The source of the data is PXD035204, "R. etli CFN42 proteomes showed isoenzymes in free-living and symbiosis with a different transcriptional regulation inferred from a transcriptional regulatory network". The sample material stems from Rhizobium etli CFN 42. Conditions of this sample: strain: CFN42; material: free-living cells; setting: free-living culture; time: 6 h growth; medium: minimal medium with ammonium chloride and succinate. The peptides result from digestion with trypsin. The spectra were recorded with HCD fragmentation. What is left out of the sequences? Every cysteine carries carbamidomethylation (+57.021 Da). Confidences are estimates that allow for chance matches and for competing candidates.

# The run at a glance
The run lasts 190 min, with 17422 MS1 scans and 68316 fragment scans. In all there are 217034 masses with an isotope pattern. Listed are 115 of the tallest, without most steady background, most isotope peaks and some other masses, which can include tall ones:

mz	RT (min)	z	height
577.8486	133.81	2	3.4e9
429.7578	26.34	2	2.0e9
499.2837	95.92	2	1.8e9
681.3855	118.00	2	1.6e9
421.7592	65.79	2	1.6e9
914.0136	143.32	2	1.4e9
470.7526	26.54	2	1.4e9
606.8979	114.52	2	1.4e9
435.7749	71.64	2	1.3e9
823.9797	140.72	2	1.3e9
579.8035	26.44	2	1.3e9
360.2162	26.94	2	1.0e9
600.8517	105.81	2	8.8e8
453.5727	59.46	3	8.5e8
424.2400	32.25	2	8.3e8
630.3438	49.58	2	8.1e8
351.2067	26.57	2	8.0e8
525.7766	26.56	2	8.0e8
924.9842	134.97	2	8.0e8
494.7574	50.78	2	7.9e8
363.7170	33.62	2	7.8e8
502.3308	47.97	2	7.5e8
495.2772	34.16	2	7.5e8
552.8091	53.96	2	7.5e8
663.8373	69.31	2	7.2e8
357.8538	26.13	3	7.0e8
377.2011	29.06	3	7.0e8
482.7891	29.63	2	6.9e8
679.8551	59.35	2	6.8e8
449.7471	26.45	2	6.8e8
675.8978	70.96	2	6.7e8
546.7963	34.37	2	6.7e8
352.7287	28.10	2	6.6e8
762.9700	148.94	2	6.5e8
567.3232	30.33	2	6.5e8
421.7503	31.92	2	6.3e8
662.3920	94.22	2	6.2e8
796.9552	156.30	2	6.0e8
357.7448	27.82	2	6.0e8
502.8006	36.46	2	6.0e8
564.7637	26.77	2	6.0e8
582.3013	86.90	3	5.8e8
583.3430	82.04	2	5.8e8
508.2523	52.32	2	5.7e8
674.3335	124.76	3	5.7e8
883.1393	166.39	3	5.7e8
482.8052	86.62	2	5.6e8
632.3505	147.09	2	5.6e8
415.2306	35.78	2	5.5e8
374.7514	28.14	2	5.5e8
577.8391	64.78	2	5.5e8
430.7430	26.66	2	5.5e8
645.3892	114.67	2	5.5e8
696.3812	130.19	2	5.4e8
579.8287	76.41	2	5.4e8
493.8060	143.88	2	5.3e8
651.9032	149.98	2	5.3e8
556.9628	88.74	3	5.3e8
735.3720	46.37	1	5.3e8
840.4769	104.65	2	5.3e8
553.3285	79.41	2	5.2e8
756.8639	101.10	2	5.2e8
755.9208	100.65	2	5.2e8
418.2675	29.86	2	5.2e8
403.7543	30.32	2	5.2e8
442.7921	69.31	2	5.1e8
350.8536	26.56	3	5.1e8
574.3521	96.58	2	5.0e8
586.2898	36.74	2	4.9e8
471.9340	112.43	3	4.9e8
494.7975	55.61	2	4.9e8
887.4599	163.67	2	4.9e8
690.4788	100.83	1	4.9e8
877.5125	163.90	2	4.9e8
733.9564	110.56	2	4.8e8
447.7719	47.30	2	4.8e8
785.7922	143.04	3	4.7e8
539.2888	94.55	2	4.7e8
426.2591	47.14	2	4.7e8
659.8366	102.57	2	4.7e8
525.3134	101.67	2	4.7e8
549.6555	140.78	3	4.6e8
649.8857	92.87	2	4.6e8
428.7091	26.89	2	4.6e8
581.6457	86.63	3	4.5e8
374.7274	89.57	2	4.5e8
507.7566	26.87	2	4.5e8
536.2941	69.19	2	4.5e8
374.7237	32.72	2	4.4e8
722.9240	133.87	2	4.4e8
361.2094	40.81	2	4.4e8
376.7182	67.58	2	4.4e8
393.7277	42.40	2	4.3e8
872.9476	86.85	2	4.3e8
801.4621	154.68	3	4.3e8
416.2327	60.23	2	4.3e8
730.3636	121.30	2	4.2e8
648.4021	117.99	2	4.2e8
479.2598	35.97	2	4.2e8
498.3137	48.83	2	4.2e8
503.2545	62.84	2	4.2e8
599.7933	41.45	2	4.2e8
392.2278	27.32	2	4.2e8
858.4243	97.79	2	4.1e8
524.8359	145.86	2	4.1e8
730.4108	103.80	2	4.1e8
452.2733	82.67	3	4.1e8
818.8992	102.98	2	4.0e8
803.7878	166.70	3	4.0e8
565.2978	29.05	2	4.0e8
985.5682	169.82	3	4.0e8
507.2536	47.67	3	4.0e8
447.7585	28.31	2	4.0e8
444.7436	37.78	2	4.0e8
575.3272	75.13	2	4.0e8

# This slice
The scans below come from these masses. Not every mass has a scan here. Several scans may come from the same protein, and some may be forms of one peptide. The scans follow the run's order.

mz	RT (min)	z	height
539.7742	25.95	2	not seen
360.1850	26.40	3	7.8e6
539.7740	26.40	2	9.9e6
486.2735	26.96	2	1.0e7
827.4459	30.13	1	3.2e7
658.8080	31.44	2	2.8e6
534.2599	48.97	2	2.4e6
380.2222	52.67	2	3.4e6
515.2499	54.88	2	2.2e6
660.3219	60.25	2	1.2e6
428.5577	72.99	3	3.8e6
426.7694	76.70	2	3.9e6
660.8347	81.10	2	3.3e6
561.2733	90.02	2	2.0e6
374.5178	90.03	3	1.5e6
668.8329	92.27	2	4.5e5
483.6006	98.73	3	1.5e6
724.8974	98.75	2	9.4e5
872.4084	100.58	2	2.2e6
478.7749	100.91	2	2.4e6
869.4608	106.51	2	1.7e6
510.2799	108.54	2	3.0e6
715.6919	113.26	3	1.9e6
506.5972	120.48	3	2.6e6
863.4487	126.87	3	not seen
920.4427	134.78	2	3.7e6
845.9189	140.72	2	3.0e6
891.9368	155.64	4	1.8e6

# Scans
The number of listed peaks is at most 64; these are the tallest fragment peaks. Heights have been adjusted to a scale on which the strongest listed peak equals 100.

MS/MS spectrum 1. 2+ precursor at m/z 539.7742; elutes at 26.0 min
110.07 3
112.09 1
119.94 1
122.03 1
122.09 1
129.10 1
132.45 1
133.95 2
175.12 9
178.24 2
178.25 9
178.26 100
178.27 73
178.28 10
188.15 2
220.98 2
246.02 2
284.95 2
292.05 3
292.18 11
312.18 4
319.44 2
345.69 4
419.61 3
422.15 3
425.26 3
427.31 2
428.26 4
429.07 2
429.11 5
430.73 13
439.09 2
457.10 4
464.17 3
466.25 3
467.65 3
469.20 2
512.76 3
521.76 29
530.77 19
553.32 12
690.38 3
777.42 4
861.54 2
Proposed peptide: EATSHQLHR, 99%
Protein: Transcriptional regulator protein, GntR family (RHE_PB00038, Q2K1W4)
Annotation:
110.07 → imm H
112.09 → imm R-NH3
175.12 → y1
312.18 → y2
345.69 → y5 2+
425.26 → y3
430.73 → y7-H2O 2+
466.25 → y8-H2O 2+
530.77 → precursor-H2O 2+
553.32 → y4
690.38 → y5
777.42 → y6

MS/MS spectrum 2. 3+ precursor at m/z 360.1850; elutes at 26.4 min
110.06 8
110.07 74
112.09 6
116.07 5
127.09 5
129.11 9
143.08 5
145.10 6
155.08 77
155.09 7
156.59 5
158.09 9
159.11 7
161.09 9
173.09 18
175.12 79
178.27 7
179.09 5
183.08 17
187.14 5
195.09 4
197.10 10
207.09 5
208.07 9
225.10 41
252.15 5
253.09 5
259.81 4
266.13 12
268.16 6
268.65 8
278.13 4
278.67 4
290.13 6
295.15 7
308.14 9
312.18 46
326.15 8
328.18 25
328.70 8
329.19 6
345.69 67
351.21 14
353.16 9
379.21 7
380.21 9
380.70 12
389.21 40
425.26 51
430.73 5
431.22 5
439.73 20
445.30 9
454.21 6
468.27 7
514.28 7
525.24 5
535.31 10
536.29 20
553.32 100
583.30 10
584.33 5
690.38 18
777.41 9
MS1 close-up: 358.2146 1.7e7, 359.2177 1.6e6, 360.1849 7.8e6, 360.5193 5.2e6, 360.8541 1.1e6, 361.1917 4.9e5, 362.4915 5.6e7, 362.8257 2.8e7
Same neutral mass as scan 1, in a different charge state and at about the same time. The peaks in common include that scan's y1, y2, y3, y4, y5, y5 2+ and y6.
Proposed peptide: EATSHQLHR, 99%
Protein: Transcriptional regulator protein, GntR family (RHE_PB00038, Q2K1W4)
Annotation:
110.07 → imm H
112.09 → imm R-NH3
156.59 → y2 2+
158.09 → y1-NH3
173.09 → a2
175.12 → y1
183.08 → b2-H2O
197.10 → internal SH-CO
207.09 → internal SH-H2O
225.10 → internal SH
259.81 → y6 3+
266.13 → internal HQ
268.65 → y4-NH3 2+
295.15 → y2-NH3
308.14 → internal TSH-H2O
312.18 → y2
326.15 → internal TSH
345.69 → y5 2+
353.16 → internal SHQ
379.21 → internal HQL
380.21 → y6-H2O 2+
380.70 → y6-NH3 2+
389.21 → y6 2+
425.26 → y3
430.73 → y7-H2O 2+
431.22 → y7-NH3 2+
439.73 → y7 2+
454.21 → internal TSHQ
535.31 → y4-H2O
536.29 → y4-NH3
553.32 → y4
690.38 → y5
777.41 → y6

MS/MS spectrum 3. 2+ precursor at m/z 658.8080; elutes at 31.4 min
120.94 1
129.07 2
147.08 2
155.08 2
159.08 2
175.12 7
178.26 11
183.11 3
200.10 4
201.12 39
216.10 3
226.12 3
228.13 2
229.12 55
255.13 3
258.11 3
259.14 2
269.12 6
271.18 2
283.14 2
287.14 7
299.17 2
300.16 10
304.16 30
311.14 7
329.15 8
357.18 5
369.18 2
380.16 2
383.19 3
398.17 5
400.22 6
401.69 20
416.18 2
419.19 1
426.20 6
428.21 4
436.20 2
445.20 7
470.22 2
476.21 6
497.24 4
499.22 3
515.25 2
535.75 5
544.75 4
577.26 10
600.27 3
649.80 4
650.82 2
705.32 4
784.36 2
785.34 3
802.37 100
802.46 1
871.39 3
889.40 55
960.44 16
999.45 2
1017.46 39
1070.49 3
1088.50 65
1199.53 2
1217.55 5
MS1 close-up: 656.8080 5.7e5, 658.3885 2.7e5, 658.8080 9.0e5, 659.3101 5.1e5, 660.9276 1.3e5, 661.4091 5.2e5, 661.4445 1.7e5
Proposed peptide: VEAGASPQTGDER, 99%
Protein: Probable cytosine deaminase protein (RHE_PE00074, Q2K069)
Annotation:
129.07 → internal AG
159.08 → internal AS
175.12 → y1
200.10 → internal AGA
201.12 → a2
216.10 → internal GAS
226.12 → internal PQ
229.12 → b2
258.11 → internal EAG
287.14 → y2-NH3
300.16 → b3
304.16 → y2
329.15 → internal EAGA
357.18 → b4
400.22 → a5
401.69 → y7 2+
419.19 → y3
428.21 → b5
436.20 → y8-H2O 2+
445.20 → y8 2+
476.21 → y4
497.24 → b6-H2O
499.22 → internal PQTGD
515.25 → b6
535.75 → y11-H2O 2+
544.75 → y11 2+
577.26 → y5
600.27 → y12-H2O 2+
649.80 → precursor-H2O 2+
705.32 → y6
784.36 → y7-H2O
785.34 → y7-NH3
802.37 → y7
871.39 → y8-H2O
889.40 → y8
960.44 → y9
999.45 → y10-H2O
1017.46 → y10
1070.49 → y11-H2O
1088.50 → y11
1199.53 → y12-H2O
1217.55 → y12

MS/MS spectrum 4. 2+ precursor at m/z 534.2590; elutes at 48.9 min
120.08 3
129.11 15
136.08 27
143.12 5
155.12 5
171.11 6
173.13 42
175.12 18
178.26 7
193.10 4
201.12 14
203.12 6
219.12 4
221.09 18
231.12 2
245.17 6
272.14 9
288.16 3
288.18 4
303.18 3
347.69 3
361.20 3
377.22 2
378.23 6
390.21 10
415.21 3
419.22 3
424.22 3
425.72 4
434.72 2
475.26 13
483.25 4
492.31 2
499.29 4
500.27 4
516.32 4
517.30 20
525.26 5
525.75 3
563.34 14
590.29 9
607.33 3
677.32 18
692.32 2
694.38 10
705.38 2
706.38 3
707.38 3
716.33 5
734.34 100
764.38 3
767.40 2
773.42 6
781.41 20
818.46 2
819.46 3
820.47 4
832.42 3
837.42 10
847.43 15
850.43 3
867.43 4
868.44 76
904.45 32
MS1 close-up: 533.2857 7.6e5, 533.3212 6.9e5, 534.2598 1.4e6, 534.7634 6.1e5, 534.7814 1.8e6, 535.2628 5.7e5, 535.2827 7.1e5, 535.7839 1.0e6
Proposed peptide: YGIGSDSNVR, 99%
Protein: Probable cytosine deaminase protein (RHE_PE00074, Q2K069)
Annotation:
136.08 → imm Y
143.12 → internal GI-CO
171.11 → internal GI
175.12 → y1
193.10 → a2
221.09 → b2
415.21 → y8-H2O 2+
424.22 → y8 2+
475.26 → y4
525.26 → precursor-H2O 2+
525.75 → precursor-NH3 2+
590.29 → y5
677.32 → y6
716.33 → y7-H2O
734.34 → y7
847.43 → y8
904.45 → y9

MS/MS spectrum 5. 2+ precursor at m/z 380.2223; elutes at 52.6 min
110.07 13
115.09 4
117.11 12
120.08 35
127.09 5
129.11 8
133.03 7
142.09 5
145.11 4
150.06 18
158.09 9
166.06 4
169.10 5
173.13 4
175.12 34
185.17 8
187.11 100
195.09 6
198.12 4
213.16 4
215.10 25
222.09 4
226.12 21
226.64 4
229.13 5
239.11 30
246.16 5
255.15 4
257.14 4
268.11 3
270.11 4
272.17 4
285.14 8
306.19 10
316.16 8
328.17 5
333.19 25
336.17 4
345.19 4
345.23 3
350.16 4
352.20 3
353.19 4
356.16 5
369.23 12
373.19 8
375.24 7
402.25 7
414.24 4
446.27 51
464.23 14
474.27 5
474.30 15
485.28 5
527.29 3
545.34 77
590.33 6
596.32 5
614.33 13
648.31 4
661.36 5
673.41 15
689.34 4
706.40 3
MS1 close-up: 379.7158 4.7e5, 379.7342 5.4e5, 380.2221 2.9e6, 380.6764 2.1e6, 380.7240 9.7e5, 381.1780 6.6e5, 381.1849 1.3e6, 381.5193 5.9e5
Proposed peptide: DVVLSAR, 90%
Protein: Probable ABC transporter, ATP-binding protein (RHE_CH02348, Q2K7Q8)
Annotation:
158.09 → y1-NH3
175.12 → y1
185.17 → internal VL-CO
187.11 → a2
213.16 → internal VL
215.10 → b2
229.13 → y2-NH3
246.16 → y2
316.16 → y3-NH3
333.19 → y3
446.27 → y4
545.34 → y5

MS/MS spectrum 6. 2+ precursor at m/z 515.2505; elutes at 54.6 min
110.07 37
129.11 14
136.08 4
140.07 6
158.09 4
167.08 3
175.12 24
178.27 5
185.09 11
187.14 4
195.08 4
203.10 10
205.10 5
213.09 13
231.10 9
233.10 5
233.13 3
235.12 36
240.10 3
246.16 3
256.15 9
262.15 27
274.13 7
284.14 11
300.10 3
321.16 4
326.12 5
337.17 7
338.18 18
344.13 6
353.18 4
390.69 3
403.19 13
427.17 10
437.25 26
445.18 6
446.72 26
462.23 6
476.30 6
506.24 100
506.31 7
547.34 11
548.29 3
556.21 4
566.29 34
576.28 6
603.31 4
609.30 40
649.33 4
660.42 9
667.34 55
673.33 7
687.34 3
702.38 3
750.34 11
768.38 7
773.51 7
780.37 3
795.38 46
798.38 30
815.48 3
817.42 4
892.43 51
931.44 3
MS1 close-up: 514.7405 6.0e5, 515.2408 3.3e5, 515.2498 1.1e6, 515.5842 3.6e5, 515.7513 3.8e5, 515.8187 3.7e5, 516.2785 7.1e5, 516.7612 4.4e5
Proposed peptide: HPWFAESR, 99%
Protein: Probable alpha-glucosidase protein (RHE_CH03095, Q2K5M5)
Annotation:
110.07 → imm H
158.09 → y1-NH3
175.12 → y1
235.12 → b2
256.15 → internal PW-CO
262.15 → y2
284.14 → internal PW
403.19 → b3-H2O
446.72 → y7 2+
462.23 → y4
506.24 → precursor-H2O 2+
609.30 → y5
750.34 → b6-H2O
795.38 → y6
892.43 → y7

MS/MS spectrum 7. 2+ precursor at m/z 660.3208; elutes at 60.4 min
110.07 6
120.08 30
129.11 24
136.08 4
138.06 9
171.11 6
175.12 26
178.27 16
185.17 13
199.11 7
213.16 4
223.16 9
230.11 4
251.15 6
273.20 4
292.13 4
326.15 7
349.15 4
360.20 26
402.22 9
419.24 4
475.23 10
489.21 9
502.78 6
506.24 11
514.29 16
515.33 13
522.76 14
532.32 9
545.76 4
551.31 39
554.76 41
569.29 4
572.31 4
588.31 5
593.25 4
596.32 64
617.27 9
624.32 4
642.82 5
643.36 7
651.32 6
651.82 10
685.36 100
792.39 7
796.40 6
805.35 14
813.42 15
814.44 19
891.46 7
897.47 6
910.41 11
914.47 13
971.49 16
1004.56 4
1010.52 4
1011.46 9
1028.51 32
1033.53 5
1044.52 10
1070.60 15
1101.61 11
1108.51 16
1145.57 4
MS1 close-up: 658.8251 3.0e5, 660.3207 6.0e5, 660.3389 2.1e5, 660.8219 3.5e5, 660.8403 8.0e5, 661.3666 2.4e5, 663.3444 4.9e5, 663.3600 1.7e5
Proposed peptide: SGFGGTQPIDGQR, 99%
Protein: Probable cytosine deaminase protein (RHE_PE00074, Q2K069)
Annotation:
120.08 → imm F
175.12 → y1
292.13 → b3
349.15 → b4
360.20 → y3
475.23 → y4
489.21 → b6-H2O
588.31 → y5
617.27 → b7-H2O
651.32 → precursor-H2O 2+
685.36 → y6
796.40 → y7-NH3
813.42 → y7
914.47 → y8
971.49 → y9
1028.51 → y10

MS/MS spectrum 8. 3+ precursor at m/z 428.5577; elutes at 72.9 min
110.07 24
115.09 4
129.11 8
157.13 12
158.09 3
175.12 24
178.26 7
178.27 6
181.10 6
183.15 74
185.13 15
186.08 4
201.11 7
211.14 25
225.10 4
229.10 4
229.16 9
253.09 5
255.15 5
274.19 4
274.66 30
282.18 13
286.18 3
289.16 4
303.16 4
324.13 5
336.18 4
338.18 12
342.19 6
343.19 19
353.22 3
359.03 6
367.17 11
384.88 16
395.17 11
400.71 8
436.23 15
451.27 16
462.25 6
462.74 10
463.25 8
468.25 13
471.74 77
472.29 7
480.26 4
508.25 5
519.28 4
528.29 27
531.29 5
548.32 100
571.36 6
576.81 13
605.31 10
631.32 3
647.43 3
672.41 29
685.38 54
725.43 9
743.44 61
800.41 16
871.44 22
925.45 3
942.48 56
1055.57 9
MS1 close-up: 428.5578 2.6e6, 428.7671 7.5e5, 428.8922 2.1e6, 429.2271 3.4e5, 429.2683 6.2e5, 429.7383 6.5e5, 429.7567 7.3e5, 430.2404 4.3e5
Proposed peptide: MPIAADHPLYR, 99%
Protein: Probable oxidoreductase protein (RHE_PB00154, Q2K282)
Annotation:
110.07 → imm H
157.13 → internal IA-CO
158.09 → y1-NH3
175.12 → y1
183.15 → internal PI-CO
185.13 → internal IA
201.11 → a2
211.14 → internal PI
225.10 → internal DH-CO
229.10 → b2
253.09 → internal DH
274.66 → y4 2+
282.18 → internal PIA
324.13 → internal ADH
338.18 → y2
342.19 → b3
343.19 → y5 2+
353.22 → internal PIAA
384.88 → y10 3+
395.17 → internal AADH
400.71 → y6 2+
436.23 → y7 2+
451.27 → y3
462.74 → y8-H2O 2+
468.25 → internal PIAAD
471.74 → y8 2+
519.28 → y9-H2O 2+
528.29 → y9 2+
531.29 → y4-NH3
548.32 → y4
576.81 → y10 2+
605.31 → internal PIAADH
685.38 → y5
800.41 → y6
871.44 → y7
925.45 → y8-NH3
942.48 → y8
1055.57 → y9

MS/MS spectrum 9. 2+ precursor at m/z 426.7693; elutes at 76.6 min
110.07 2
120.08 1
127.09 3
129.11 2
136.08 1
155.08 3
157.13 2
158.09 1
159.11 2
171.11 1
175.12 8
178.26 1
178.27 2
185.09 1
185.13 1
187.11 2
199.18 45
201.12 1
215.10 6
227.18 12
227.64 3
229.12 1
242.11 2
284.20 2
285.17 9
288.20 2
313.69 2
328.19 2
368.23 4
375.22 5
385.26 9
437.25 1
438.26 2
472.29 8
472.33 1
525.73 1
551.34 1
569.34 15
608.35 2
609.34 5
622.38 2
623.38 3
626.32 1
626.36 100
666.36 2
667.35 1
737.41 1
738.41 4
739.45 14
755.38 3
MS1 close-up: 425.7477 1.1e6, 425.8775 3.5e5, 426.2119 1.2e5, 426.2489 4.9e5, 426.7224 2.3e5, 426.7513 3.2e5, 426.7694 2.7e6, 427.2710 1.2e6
Proposed peptide: LLGPSPIR, 99%
Protein: Cytochrome-c-type biogenesis protein (cycH, Q2KAP2)
Annotation:
127.09 → internal GP-CO
155.08 → internal GP
158.09 → y1-NH3
171.11 → internal LG
175.12 → y1
185.09 → internal PS
199.18 → a2
227.18 → b2
227.64 → y4-H2O 2+
242.11 → internal GPS
284.20 → b3
285.17 → y5 2+
288.20 → y2
313.69 → y6 2+
368.23 → y3-NH3
385.26 → y3
472.29 → y4
551.34 → y5-H2O
569.34 → y5
608.35 → y6-H2O
609.34 → y6-NH3
626.36 → y6
739.45 → y7

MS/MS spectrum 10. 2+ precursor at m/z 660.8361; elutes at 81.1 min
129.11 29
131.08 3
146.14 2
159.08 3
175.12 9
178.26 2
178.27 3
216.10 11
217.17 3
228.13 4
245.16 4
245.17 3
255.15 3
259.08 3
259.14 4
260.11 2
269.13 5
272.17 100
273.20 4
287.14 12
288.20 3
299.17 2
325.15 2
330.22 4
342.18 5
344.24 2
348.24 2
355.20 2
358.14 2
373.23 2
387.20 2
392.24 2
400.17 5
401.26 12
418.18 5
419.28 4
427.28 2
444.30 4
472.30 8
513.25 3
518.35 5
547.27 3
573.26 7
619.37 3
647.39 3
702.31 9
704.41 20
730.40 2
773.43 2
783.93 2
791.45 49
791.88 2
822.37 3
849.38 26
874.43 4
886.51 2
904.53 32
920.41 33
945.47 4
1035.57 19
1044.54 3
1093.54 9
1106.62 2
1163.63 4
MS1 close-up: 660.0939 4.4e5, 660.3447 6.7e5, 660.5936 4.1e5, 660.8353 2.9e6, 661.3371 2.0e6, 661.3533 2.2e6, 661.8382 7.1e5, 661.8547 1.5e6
Proposed peptide: MLDAAAEAPLYR, 45% or other, 55%
Protein: N-formylglutamate amidohydrolase protein (RHE_CH02888, Q2K680), if the peptide is right
Annotation:
175.12 → y1
573.26 → b6
619.37 → y5
702.31 → b7
730.40 → y6-H2O

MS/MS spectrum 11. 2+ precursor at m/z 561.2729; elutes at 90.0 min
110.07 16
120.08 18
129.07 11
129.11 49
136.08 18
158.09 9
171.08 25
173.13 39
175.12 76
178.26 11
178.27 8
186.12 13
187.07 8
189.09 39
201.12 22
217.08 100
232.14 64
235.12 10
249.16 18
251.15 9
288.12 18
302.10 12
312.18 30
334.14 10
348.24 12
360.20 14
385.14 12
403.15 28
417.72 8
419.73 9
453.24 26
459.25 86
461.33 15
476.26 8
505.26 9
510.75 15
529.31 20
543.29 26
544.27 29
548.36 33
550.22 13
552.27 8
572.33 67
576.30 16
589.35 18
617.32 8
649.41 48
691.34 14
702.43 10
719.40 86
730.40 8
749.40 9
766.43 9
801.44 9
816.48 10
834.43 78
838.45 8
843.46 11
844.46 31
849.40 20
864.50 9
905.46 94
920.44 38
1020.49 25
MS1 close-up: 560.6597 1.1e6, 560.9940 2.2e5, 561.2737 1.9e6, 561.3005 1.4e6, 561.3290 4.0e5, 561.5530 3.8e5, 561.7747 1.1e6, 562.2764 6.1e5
Proposed peptide: TDADFIFHR, 99%
Protein: Transcriptional regulator protein, GntR family (RHE_PB00038, Q2K1W4)
Annotation:
110.07 → imm H
120.08 → imm F
158.09 → y1-NH3
175.12 → y1
187.07 → internal DA
189.09 → a2
217.08 → b2
288.12 → b3
302.10 → internal DAD
312.18 → y2
334.14 → internal ADF
360.20 → y5 2+
385.14 → b4-H2O
403.15 → b4
417.72 → y6 2+
453.24 → y7 2+
459.25 → y3
510.75 → y8 2+
550.22 → b5
552.27 → precursor-H2O 2+
572.33 → y4
719.40 → y5
834.43 → y6
905.46 → y7
1020.49 → y8

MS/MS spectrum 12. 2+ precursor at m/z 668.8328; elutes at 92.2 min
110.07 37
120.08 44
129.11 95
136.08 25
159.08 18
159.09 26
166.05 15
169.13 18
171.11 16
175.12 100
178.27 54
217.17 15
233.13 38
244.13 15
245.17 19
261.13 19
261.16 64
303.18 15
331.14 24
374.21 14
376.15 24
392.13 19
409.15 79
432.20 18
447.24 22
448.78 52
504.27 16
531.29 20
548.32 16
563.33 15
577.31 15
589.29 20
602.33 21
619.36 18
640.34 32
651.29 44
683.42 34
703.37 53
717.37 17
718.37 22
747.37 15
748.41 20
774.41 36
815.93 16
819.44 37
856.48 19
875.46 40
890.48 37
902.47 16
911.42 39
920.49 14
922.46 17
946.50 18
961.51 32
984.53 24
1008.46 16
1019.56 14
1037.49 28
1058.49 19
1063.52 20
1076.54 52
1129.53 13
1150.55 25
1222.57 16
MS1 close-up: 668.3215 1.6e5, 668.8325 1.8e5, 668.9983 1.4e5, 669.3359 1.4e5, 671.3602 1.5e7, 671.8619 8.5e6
Proposed peptide: M[+15.9949]LDAAAEAPLYR, 99%
Protein: N-formylglutamate amidohydrolase protein (RHE_CH02888, Q2K680)
Annotation:
136.08 → imm Y
175.12 → y1
233.13 → a2
261.13 → b2
374.21 → internal PLY
376.15 → b3
531.29 → y4-NH3
548.32 → y4
602.33 → y5-NH3
619.36 → y5
748.41 → y6
819.44 → y7
890.48 → y8
961.51 → y9
1076.54 → y10

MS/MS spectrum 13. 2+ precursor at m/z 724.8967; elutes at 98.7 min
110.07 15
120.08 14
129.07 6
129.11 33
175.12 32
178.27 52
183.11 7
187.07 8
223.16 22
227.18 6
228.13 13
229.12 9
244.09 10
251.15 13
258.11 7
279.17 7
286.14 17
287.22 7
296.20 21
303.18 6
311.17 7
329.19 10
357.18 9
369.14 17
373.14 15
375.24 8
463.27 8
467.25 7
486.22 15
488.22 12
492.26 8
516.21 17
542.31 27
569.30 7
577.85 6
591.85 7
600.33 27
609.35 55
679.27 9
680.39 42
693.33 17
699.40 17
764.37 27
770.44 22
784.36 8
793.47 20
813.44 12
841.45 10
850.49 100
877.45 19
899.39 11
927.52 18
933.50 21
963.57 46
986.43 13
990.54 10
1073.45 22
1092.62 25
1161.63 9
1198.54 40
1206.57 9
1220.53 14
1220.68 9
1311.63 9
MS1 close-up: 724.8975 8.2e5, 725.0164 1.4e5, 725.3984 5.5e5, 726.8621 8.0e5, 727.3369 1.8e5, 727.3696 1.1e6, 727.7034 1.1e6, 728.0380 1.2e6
Proposed peptide: LDGAELGLAPHSLR, 99%
Protein: Probable cytosine deaminase protein (RHE_PE00074, Q2K069)
Annotation:
110.07 → imm H
175.12 → y1
229.12 → b2
244.09 → internal DGA
258.11 → internal GAE
286.14 → b3
357.18 → b4
373.14 → internal DGAE
375.24 → y3
486.22 → b5
609.35 → y5
680.39 → y6
793.47 → y7
850.49 → y8
963.57 → y9
1092.62 → y10
1220.68 → y12

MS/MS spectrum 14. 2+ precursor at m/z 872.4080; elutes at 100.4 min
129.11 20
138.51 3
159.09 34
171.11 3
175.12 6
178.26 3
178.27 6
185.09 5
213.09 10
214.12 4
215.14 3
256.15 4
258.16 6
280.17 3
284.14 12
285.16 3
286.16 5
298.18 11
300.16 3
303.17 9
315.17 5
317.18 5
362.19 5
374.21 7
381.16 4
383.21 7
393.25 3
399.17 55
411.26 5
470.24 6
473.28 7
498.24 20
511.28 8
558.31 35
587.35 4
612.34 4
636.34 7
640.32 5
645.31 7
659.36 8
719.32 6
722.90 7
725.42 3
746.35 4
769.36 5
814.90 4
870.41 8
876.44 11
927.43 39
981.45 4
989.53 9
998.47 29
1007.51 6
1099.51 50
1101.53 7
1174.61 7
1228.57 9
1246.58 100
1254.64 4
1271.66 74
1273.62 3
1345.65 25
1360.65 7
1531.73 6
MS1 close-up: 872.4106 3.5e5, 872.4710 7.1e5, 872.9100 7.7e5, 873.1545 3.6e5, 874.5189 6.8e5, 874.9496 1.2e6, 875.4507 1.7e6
Proposed peptide: DPWVFTAGTEEHQAR, 99%
Protein: Probable oxidoreductase protein (RHE_PB00154, Q2K282)
Annotation:
159.09 → imm W
175.12 → y1
185.09 → a2
213.09 → b2
256.15 → internal PW-CO
258.16 → internal WV-CO
284.14 → internal PW
286.16 → internal WV
374.21 → y3
381.16 → b3-H2O
383.21 → internal PWV
399.17 → b3
470.24 → a4
498.24 → b4
511.28 → y4
640.32 → y5
645.31 → b5
746.35 → b6
769.36 → y6
814.90 → y14 2+
870.41 → y7
927.43 → y8
981.45 → y9-NH3
998.47 → y9
1099.51 → y10
1228.57 → y11-H2O
1246.58 → y11
1345.65 → y12
1531.73 → y13

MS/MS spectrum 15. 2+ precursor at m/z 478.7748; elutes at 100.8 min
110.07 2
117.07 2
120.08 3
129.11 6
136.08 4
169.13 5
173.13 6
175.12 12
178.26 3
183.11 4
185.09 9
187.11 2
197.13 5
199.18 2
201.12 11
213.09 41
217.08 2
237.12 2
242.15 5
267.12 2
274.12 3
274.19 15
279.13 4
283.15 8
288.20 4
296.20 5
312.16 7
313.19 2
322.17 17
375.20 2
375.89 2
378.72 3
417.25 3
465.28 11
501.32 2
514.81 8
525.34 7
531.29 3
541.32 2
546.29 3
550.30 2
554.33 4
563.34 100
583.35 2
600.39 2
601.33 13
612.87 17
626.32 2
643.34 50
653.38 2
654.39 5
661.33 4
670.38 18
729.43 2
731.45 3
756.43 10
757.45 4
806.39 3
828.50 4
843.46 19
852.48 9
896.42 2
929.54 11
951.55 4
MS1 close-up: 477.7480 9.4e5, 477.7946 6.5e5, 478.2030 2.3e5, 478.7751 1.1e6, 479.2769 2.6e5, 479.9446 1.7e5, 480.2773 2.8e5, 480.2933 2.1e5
Proposed peptide: ISLPEELR, 99%
Protein: Probable cytosine deaminase protein (RHE_PE00074, Q2K069)
Annotation:
173.13 → a2
175.12 → y1
183.11 → b2-H2O
201.12 → b2
288.20 → y2
296.20 → b3-H2O
322.17 → y5 2+
378.72 → y6 2+
417.25 → y3
546.29 → y4
626.32 → y5-NH3
643.34 → y5
756.43 → y6
843.46 → y7

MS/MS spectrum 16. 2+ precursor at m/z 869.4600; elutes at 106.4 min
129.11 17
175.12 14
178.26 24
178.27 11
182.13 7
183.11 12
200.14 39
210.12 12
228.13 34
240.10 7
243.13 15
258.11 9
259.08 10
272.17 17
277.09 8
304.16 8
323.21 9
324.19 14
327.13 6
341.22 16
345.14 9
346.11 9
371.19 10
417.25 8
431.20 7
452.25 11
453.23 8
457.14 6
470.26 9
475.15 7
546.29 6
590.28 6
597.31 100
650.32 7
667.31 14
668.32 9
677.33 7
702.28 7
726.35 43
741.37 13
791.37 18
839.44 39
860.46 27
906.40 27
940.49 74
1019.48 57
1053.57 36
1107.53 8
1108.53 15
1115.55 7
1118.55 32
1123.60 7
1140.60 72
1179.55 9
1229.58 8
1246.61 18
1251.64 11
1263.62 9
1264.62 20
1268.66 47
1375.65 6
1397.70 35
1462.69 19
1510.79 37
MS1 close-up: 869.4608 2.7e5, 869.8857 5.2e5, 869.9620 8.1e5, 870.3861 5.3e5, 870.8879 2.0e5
Proposed peptide: QVLEQSLTLEPNNPR, 99%
Protein: Cytochrome-c-type biogenesis protein (cycH, Q2KAP2)
Annotation:
175.12 → y1
200.14 → a2
210.12 → b2-H2O
228.13 → b2
240.10 → internal EQ-H2O
243.13 → internal LE
258.11 → internal EQ
272.17 → y2
323.21 → b3-H2O
324.19 → b3-NH3
327.13 → internal EQS-H2O
341.22 → b3
345.14 → internal EQS
371.19 → internal LEQ
452.25 → b4-H2O
453.23 → b4-NH3
470.26 → b4
597.31 → y5
668.32 → b6-NH3
726.35 → y6
839.44 → y7
860.46 → precursor-H2O 2+
940.49 → y8
1053.57 → y9
1123.60 → b10-H2O
1140.60 → y10
1251.64 → y11-NH3
1268.66 → y11
1397.70 → y12
1510.79 → y13
Likely interfering peptide: EM[+15.9949]SEQVLDNMEIER (2+, m/z 869.88): b2 277.09, y2 304.16, y3 417.25, y4 546.29, y5 677.33, y6 791.37, y7 906.40, y8 1019.48, y9 1118.55, y10 1246.61, y11 1375.65, y12 1462.69

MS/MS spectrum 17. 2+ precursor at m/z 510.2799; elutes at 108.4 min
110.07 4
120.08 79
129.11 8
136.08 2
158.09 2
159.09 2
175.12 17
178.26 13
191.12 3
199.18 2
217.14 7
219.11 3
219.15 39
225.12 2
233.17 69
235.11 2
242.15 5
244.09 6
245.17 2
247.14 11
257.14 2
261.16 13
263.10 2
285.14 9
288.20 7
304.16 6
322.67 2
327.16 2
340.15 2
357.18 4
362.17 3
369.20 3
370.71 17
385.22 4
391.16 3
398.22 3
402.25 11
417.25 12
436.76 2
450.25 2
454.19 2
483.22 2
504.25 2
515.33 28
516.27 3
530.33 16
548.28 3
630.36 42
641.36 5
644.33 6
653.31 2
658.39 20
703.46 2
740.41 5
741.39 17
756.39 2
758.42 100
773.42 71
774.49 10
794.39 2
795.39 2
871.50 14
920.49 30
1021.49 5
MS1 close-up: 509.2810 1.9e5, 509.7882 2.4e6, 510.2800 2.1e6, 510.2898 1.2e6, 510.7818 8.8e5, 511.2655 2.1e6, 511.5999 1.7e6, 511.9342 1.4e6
Proposed peptide: VFDQLLER, 99%
Protein: Transcriptional regulator protein, GntR family (RHE_PB00038, Q2K1W4)
Annotation:
120.08 → imm F
158.09 → y1-NH3
175.12 → y1
219.15 → a2
235.11 → internal FD-CO
242.15 → internal QL
244.09 → internal DQ
247.14 → b2
263.10 → internal FD
304.16 → y2
357.18 → internal DQL
362.17 → b3
391.16 → internal FDQ
417.25 → y3
530.33 → y4
641.36 → y5-NH3
658.39 → y5
756.39 → y6-NH3
773.42 → y6
920.49 → y7
Likely interfering peptide: FLQDLNIR (2+, m/z 509.79): b2 261.16, y2 288.20, y3 402.25, b4 504.25, y4 515.33, y5 630.36, y6 758.42, y7 871.50

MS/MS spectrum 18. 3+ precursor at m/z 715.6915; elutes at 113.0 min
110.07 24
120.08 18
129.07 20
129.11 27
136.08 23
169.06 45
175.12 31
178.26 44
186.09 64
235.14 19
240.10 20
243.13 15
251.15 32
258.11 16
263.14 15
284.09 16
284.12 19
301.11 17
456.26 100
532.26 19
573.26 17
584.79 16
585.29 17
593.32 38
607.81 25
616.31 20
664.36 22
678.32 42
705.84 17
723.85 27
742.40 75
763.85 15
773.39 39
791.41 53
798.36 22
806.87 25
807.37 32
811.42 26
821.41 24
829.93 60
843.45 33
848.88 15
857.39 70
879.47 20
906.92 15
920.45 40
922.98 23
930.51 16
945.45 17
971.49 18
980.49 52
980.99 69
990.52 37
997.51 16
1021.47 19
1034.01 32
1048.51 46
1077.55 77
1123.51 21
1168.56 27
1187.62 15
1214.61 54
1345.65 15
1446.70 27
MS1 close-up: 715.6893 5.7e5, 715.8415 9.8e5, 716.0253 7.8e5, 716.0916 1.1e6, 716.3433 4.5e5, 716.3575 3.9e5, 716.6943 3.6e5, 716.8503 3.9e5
Proposed peptide: GQDSVIVTMHSFTPIYHGR, 99%
Protein: N-formylglutamate amidohydrolase protein (RHE_CH02888, Q2K680)
Annotation:
110.07 → imm H
120.08 → imm F
136.08 → imm Y
169.06 → b2-NH3
175.12 → y1
186.09 → b2
284.09 → b3-NH3
301.11 → b3
532.26 → y4
607.81 → y10 2+
723.85 → y12 2+
742.40 → y6
773.39 → y13 2+
829.93 → y14 2+
843.45 → y7
879.47 → y15 2+
922.98 → y16 2+
971.49 → y17-H2O 2+
980.49 → y17 2+
980.99 → y17 2+ isotope
990.52 → y8
1077.55 → y9
1214.61 → y10
1345.65 → y11
1446.70 → y12
Likely interfering peptide: IHPDGTGLEQVTSDNQGNWFAHPSPR (4+, m/z 715.84): b2 251.15, y4 456.26, y5 593.32, y6 664.36, b7 678.32, b8 791.41, y7 811.42, b9 920.45, y8 997.51, b10 1048.51, y10 1168.56

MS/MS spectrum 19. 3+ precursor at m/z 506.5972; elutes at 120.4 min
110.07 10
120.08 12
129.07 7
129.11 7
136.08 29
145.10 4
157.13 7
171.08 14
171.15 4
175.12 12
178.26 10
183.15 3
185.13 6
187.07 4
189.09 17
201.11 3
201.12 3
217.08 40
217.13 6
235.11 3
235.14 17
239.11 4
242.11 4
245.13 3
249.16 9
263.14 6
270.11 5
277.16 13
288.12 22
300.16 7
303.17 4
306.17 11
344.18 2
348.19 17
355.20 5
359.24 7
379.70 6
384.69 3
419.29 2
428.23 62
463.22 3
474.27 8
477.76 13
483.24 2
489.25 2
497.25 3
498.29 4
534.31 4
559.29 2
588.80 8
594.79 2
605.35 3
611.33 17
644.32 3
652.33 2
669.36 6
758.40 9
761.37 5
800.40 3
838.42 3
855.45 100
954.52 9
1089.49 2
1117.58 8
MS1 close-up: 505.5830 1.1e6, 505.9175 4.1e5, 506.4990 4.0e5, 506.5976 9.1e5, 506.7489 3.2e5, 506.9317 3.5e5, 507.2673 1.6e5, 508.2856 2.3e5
Proposed peptide: TDALYVPFHDAIR, 99%
Protein: N-formylglutamate amidohydrolase protein (RHE_CH02888, Q2K680)
Annotation:
110.07 → imm H
120.08 → imm F
136.08 → imm Y
157.13 → internal AL-CO
175.12 → y1
185.13 → internal AL
187.07 → internal DA
189.09 → a2
217.08 → b2
217.13 → internal PF-CO
235.14 → internal YV-CO
245.13 → internal PF
249.16 → internal LY-CO
263.14 → internal YV
270.11 → b3-H2O
277.16 → internal LY
288.12 → b3
300.16 → internal DAL
306.17 → y5 2+
348.19 → internal ALY
359.24 → y3
379.70 → y6 2+
428.23 → y7 2+
463.22 → internal DALY
474.27 → y4
477.76 → y8 2+
559.29 → y9 2+
611.33 → y5
758.40 → y6
838.42 → y7-NH3
855.45 → y7
954.52 → y8
1117.58 → y9

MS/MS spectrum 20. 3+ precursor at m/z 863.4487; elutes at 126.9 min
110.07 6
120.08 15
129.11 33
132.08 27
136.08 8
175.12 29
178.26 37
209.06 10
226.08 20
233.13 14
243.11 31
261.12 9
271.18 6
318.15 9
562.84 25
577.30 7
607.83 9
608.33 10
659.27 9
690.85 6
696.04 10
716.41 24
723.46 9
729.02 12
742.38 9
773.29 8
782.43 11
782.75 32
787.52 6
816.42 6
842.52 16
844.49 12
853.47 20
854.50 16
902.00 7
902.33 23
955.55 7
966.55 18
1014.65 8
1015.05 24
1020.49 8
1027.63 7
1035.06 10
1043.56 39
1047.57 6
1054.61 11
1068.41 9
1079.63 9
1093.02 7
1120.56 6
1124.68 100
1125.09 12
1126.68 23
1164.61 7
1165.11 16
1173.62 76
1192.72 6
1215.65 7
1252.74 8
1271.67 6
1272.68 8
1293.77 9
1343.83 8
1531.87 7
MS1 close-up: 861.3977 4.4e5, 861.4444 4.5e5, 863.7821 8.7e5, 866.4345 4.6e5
Proposed peptide: NQPYGPEDGVTHTLILHGLSNGLR, 99%
Protein: N-formylglutamate amidohydrolase protein (RHE_CH02888, Q2K680)
Annotation:
110.07 → imm H
136.08 → imm Y
175.12 → y1
226.08 → b2-NH3
243.11 → b2
318.15 → internal PYG
659.27 → internal PYGPED
716.41 → y7
782.75 → y22 3+
844.49 → y16 2+
853.47 → y8
902.00 → y17 2+
966.55 → y9
1015.05 → y19 2+
1043.56 → y20 2+
1079.63 → y10
1125.09 → y21 2+
1164.61 → y22-H2O 2+
1165.11 → y22-NH3 2+
1173.62 → y22 2+
1192.72 → y11
1293.77 → y12
1531.87 → y14

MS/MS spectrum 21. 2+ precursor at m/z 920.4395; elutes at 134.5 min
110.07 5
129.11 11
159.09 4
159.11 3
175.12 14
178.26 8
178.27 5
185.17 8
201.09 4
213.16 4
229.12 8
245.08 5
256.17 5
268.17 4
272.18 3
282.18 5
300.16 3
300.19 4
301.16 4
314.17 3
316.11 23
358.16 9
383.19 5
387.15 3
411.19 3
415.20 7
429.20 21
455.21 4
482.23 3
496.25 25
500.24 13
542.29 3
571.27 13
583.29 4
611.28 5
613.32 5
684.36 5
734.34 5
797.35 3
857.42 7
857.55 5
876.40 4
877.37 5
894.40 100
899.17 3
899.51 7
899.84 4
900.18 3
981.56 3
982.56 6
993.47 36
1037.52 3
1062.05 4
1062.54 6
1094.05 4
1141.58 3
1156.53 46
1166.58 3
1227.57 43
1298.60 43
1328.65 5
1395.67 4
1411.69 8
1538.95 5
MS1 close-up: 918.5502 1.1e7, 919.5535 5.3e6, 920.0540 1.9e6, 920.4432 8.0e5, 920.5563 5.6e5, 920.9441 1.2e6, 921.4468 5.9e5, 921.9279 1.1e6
Proposed peptide: IDEALAAYVPGEDGYTR, 99%
Protein: Probable oxidoreductase protein (RHE_PB00154, Q2K282)
Annotation:
175.12 → y1
201.09 → internal EA
229.12 → b2
245.08 → internal DE
256.17 → internal ALA
314.17 → internal EAL
316.11 → internal DEA
358.16 → b3
383.19 → internal VPGE
411.19 → b4-H2O
429.20 → b4
496.25 → y4
542.29 → b5
611.28 → y5
613.32 → b6
684.36 → b7
797.35 → y7
877.37 → y8-NH3
894.40 → y8
993.47 → y9
1156.53 → y10
1227.57 → y11
1298.60 → y12
1411.69 → y13

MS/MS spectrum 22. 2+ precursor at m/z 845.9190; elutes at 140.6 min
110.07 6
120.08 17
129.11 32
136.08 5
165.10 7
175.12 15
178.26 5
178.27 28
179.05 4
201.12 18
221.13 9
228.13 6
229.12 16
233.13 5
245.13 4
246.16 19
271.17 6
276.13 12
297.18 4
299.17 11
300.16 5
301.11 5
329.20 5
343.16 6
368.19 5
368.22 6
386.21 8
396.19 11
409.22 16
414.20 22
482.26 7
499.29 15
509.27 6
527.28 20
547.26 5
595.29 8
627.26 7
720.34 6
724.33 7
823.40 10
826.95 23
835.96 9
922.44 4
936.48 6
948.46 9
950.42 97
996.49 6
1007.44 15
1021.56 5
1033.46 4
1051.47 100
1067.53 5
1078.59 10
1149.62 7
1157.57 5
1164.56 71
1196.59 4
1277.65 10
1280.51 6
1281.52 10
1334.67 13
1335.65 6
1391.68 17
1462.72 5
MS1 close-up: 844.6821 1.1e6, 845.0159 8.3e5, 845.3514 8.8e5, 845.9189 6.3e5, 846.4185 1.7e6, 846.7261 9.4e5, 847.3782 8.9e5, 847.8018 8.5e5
Proposed peptide: DLAGGLITPEEADYAR, 99%
Protein: Cytochrome-c-type biogenesis protein (cycH, Q2KAP2)
Annotation:
136.08 → imm Y
175.12 → y1
201.12 → a2
228.13 → internal GGL
229.12 → b2
246.16 → y2
299.17 → internal LAGG
300.16 → b3
396.19 → b5-H2O
409.22 → y3
414.20 → b5
499.29 → a6
509.27 → b6-H2O
527.28 → b6
595.29 → y5
724.33 → y6
950.42 → y8
1033.46 → y9-H2O
1051.47 → y9
1164.56 → y10
1277.65 → y11
1334.67 → y12
1391.68 → y13
1462.72 → y14

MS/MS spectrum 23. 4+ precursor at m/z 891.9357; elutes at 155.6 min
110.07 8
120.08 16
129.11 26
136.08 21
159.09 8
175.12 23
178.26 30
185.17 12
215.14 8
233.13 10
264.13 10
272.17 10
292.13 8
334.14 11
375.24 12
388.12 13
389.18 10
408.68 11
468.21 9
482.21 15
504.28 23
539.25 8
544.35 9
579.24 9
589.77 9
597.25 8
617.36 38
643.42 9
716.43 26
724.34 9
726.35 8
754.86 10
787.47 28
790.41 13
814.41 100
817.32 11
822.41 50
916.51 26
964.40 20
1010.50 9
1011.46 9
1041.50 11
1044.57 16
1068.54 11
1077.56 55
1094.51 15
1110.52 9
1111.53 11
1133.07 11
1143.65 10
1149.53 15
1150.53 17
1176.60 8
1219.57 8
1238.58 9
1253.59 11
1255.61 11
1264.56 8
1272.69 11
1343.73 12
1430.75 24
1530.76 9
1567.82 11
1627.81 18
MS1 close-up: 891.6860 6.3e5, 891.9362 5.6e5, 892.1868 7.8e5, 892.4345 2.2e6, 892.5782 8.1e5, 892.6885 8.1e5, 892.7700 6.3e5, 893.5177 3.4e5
Proposed peptide: QYYQHNFLTSQPDLNFHSAEVQEAVLETVR at M+1, 98%
Protein: Probable alpha-glucosidase protein (RHE_CH03095, Q2K5M5)
Annotation:
110.07 → imm H
120.08 → imm F
136.08 → imm Y
175.12 → y1
215.14 → internal LT
264.13 → a2
292.13 → b2
375.24 → y3
408.68 → b6-H2O 2+
482.21 → b7-H2O 2+
504.28 → y4
539.25 → b8-NH3 2+
589.77 → b9-NH3 2+
617.36 → y5
716.43 → y6
724.34 → internal PDLNFH
787.47 → y7
817.32 → b6-NH3
916.51 → y8
964.40 → b7-NH3
1044.57 → y9
1068.54 → y19-H2O 2+
1077.56 → y19 2+
1094.51 → b8
1133.07 → y20-NH3 2+
1143.65 → y10
1272.69 → y11
1343.73 → y12
1430.75 → y13
1567.82 → y14
1627.81 → y28-H2O 2+

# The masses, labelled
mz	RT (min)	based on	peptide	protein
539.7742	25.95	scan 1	EATSHQLHR	Transcriptional regulator protein, GntR family (Q2K1W4)
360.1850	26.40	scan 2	EATSHQLHR	Transcriptional regulator protein, GntR family (Q2K1W4)
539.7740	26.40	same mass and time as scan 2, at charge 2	EATSHQLHR	Transcriptional regulator protein, GntR family (Q2K1W4)
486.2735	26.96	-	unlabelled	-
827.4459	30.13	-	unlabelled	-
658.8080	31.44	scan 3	VEAGASPQTGDER	Probable cytosine deaminase protein (Q2K069)
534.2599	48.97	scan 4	YGIGSDSNVR	Probable cytosine deaminase protein (Q2K069)
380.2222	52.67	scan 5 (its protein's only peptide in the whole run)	DVVLSAR	Probable ABC transporter, ATP-binding protein (Q2K7Q8) (rests on one peptide)
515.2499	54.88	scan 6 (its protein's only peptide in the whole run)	HPWFAESR	Probable alpha-glucosidase protein (Q2K5M5) (rests on one peptide)
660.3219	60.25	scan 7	SGFGGTQPIDGQR	Probable cytosine deaminase protein (Q2K069)
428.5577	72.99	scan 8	MPIAADHPLYR	Probable oxidoreductase protein (Q2K282)
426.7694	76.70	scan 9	LLGPSPIR	cycH
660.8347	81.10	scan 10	MLDAAAEAPLYR (only a guess)	N-formylglutamate amidohydrolase protein (Q2K680), if the peptide is right
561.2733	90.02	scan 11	TDADFIFHR	Transcriptional regulator protein, GntR family (Q2K1W4)
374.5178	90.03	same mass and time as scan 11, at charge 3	TDADFIFHR	Transcriptional regulator protein, GntR family (Q2K1W4)
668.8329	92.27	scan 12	M[+15.9949]LDAAAEAPLYR	N-formylglutamate amidohydrolase protein (Q2K680)
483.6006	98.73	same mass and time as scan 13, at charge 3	LDGAELGLAPHSLR	Probable cytosine deaminase protein (Q2K069)
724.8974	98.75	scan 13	LDGAELGLAPHSLR	Probable cytosine deaminase protein (Q2K069)
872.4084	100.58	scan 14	DPWVFTAGTEEHQAR	Probable oxidoreductase protein (Q2K282)
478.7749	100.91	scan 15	ISLPEELR	Probable cytosine deaminase protein (Q2K069)
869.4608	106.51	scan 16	QVLEQSLTLEPNNPR	cycH
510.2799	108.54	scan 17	VFDQLLER	Transcriptional regulator protein, GntR family (Q2K1W4)
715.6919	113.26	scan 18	GQDSVIVTMHSFTPIYHGR	N-formylglutamate amidohydrolase protein (Q2K680)
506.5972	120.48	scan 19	TDALYVPFHDAIR	N-formylglutamate amidohydrolase protein (Q2K680)
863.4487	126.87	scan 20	NQPYGPEDGVTHTLILHGLSNGLR	N-formylglutamate amidohydrolase protein (Q2K680)
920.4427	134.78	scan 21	IDEALAAYVPGEDGYTR	Probable oxidoreductase protein (Q2K282)
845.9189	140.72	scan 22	DLAGGLITPEEADYAR	cycH
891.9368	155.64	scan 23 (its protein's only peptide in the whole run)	QYYQHNFLTSQPDLNFHSAEVQEAVLETVR at M+1	Probable alpha-glucosidase protein (Q2K5M5) (rests on one peptide)

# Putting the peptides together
- Scans 1, 2, 11 and 17: 3 peptides of Transcriptional regulator protein, GntR family (RHE_PB00038, Q2K1W4). These scans cover residues 31-38 and 150-167 of its 254 residues.
- Scans 3, 4, 7, 13 and 15: 5 peptides of Probable cytosine deaminase protein (RHE_PE00074, Q2K069). These scans cover residues 31-43, 161-173, 196-209 and 314-331 of its 448 residues.
- Scans 6 and 23: 2 peptides of Probable alpha-glucosidase protein (RHE_CH03095, Q2K5M5). These scans cover residues 114-121 and 164-193 of its 573 residues.
- Scans 8, 14 and 21: 3 peptides of Probable oxidoreductase protein (RHE_PB00154, Q2K282). These scans cover residues 266-297 and 341-351 of its 355 residues.
- Scans 9, 16 and 22: 3 peptides of Cytochrome-c-type biogenesis protein (cycH, Q2KAP2). These scans cover residues 50-65, 180-187 and 209-223 of its 376 residues.
- Scans 12, 18, 19 and 20: 4 peptides of N-formylglutamate amidohydrolase protein (RHE_CH02888, Q2K680). These scans cover residues 97-109, 119-137, 157-168 and 172-195 of its 230 residues. Scan 10 may belong here too.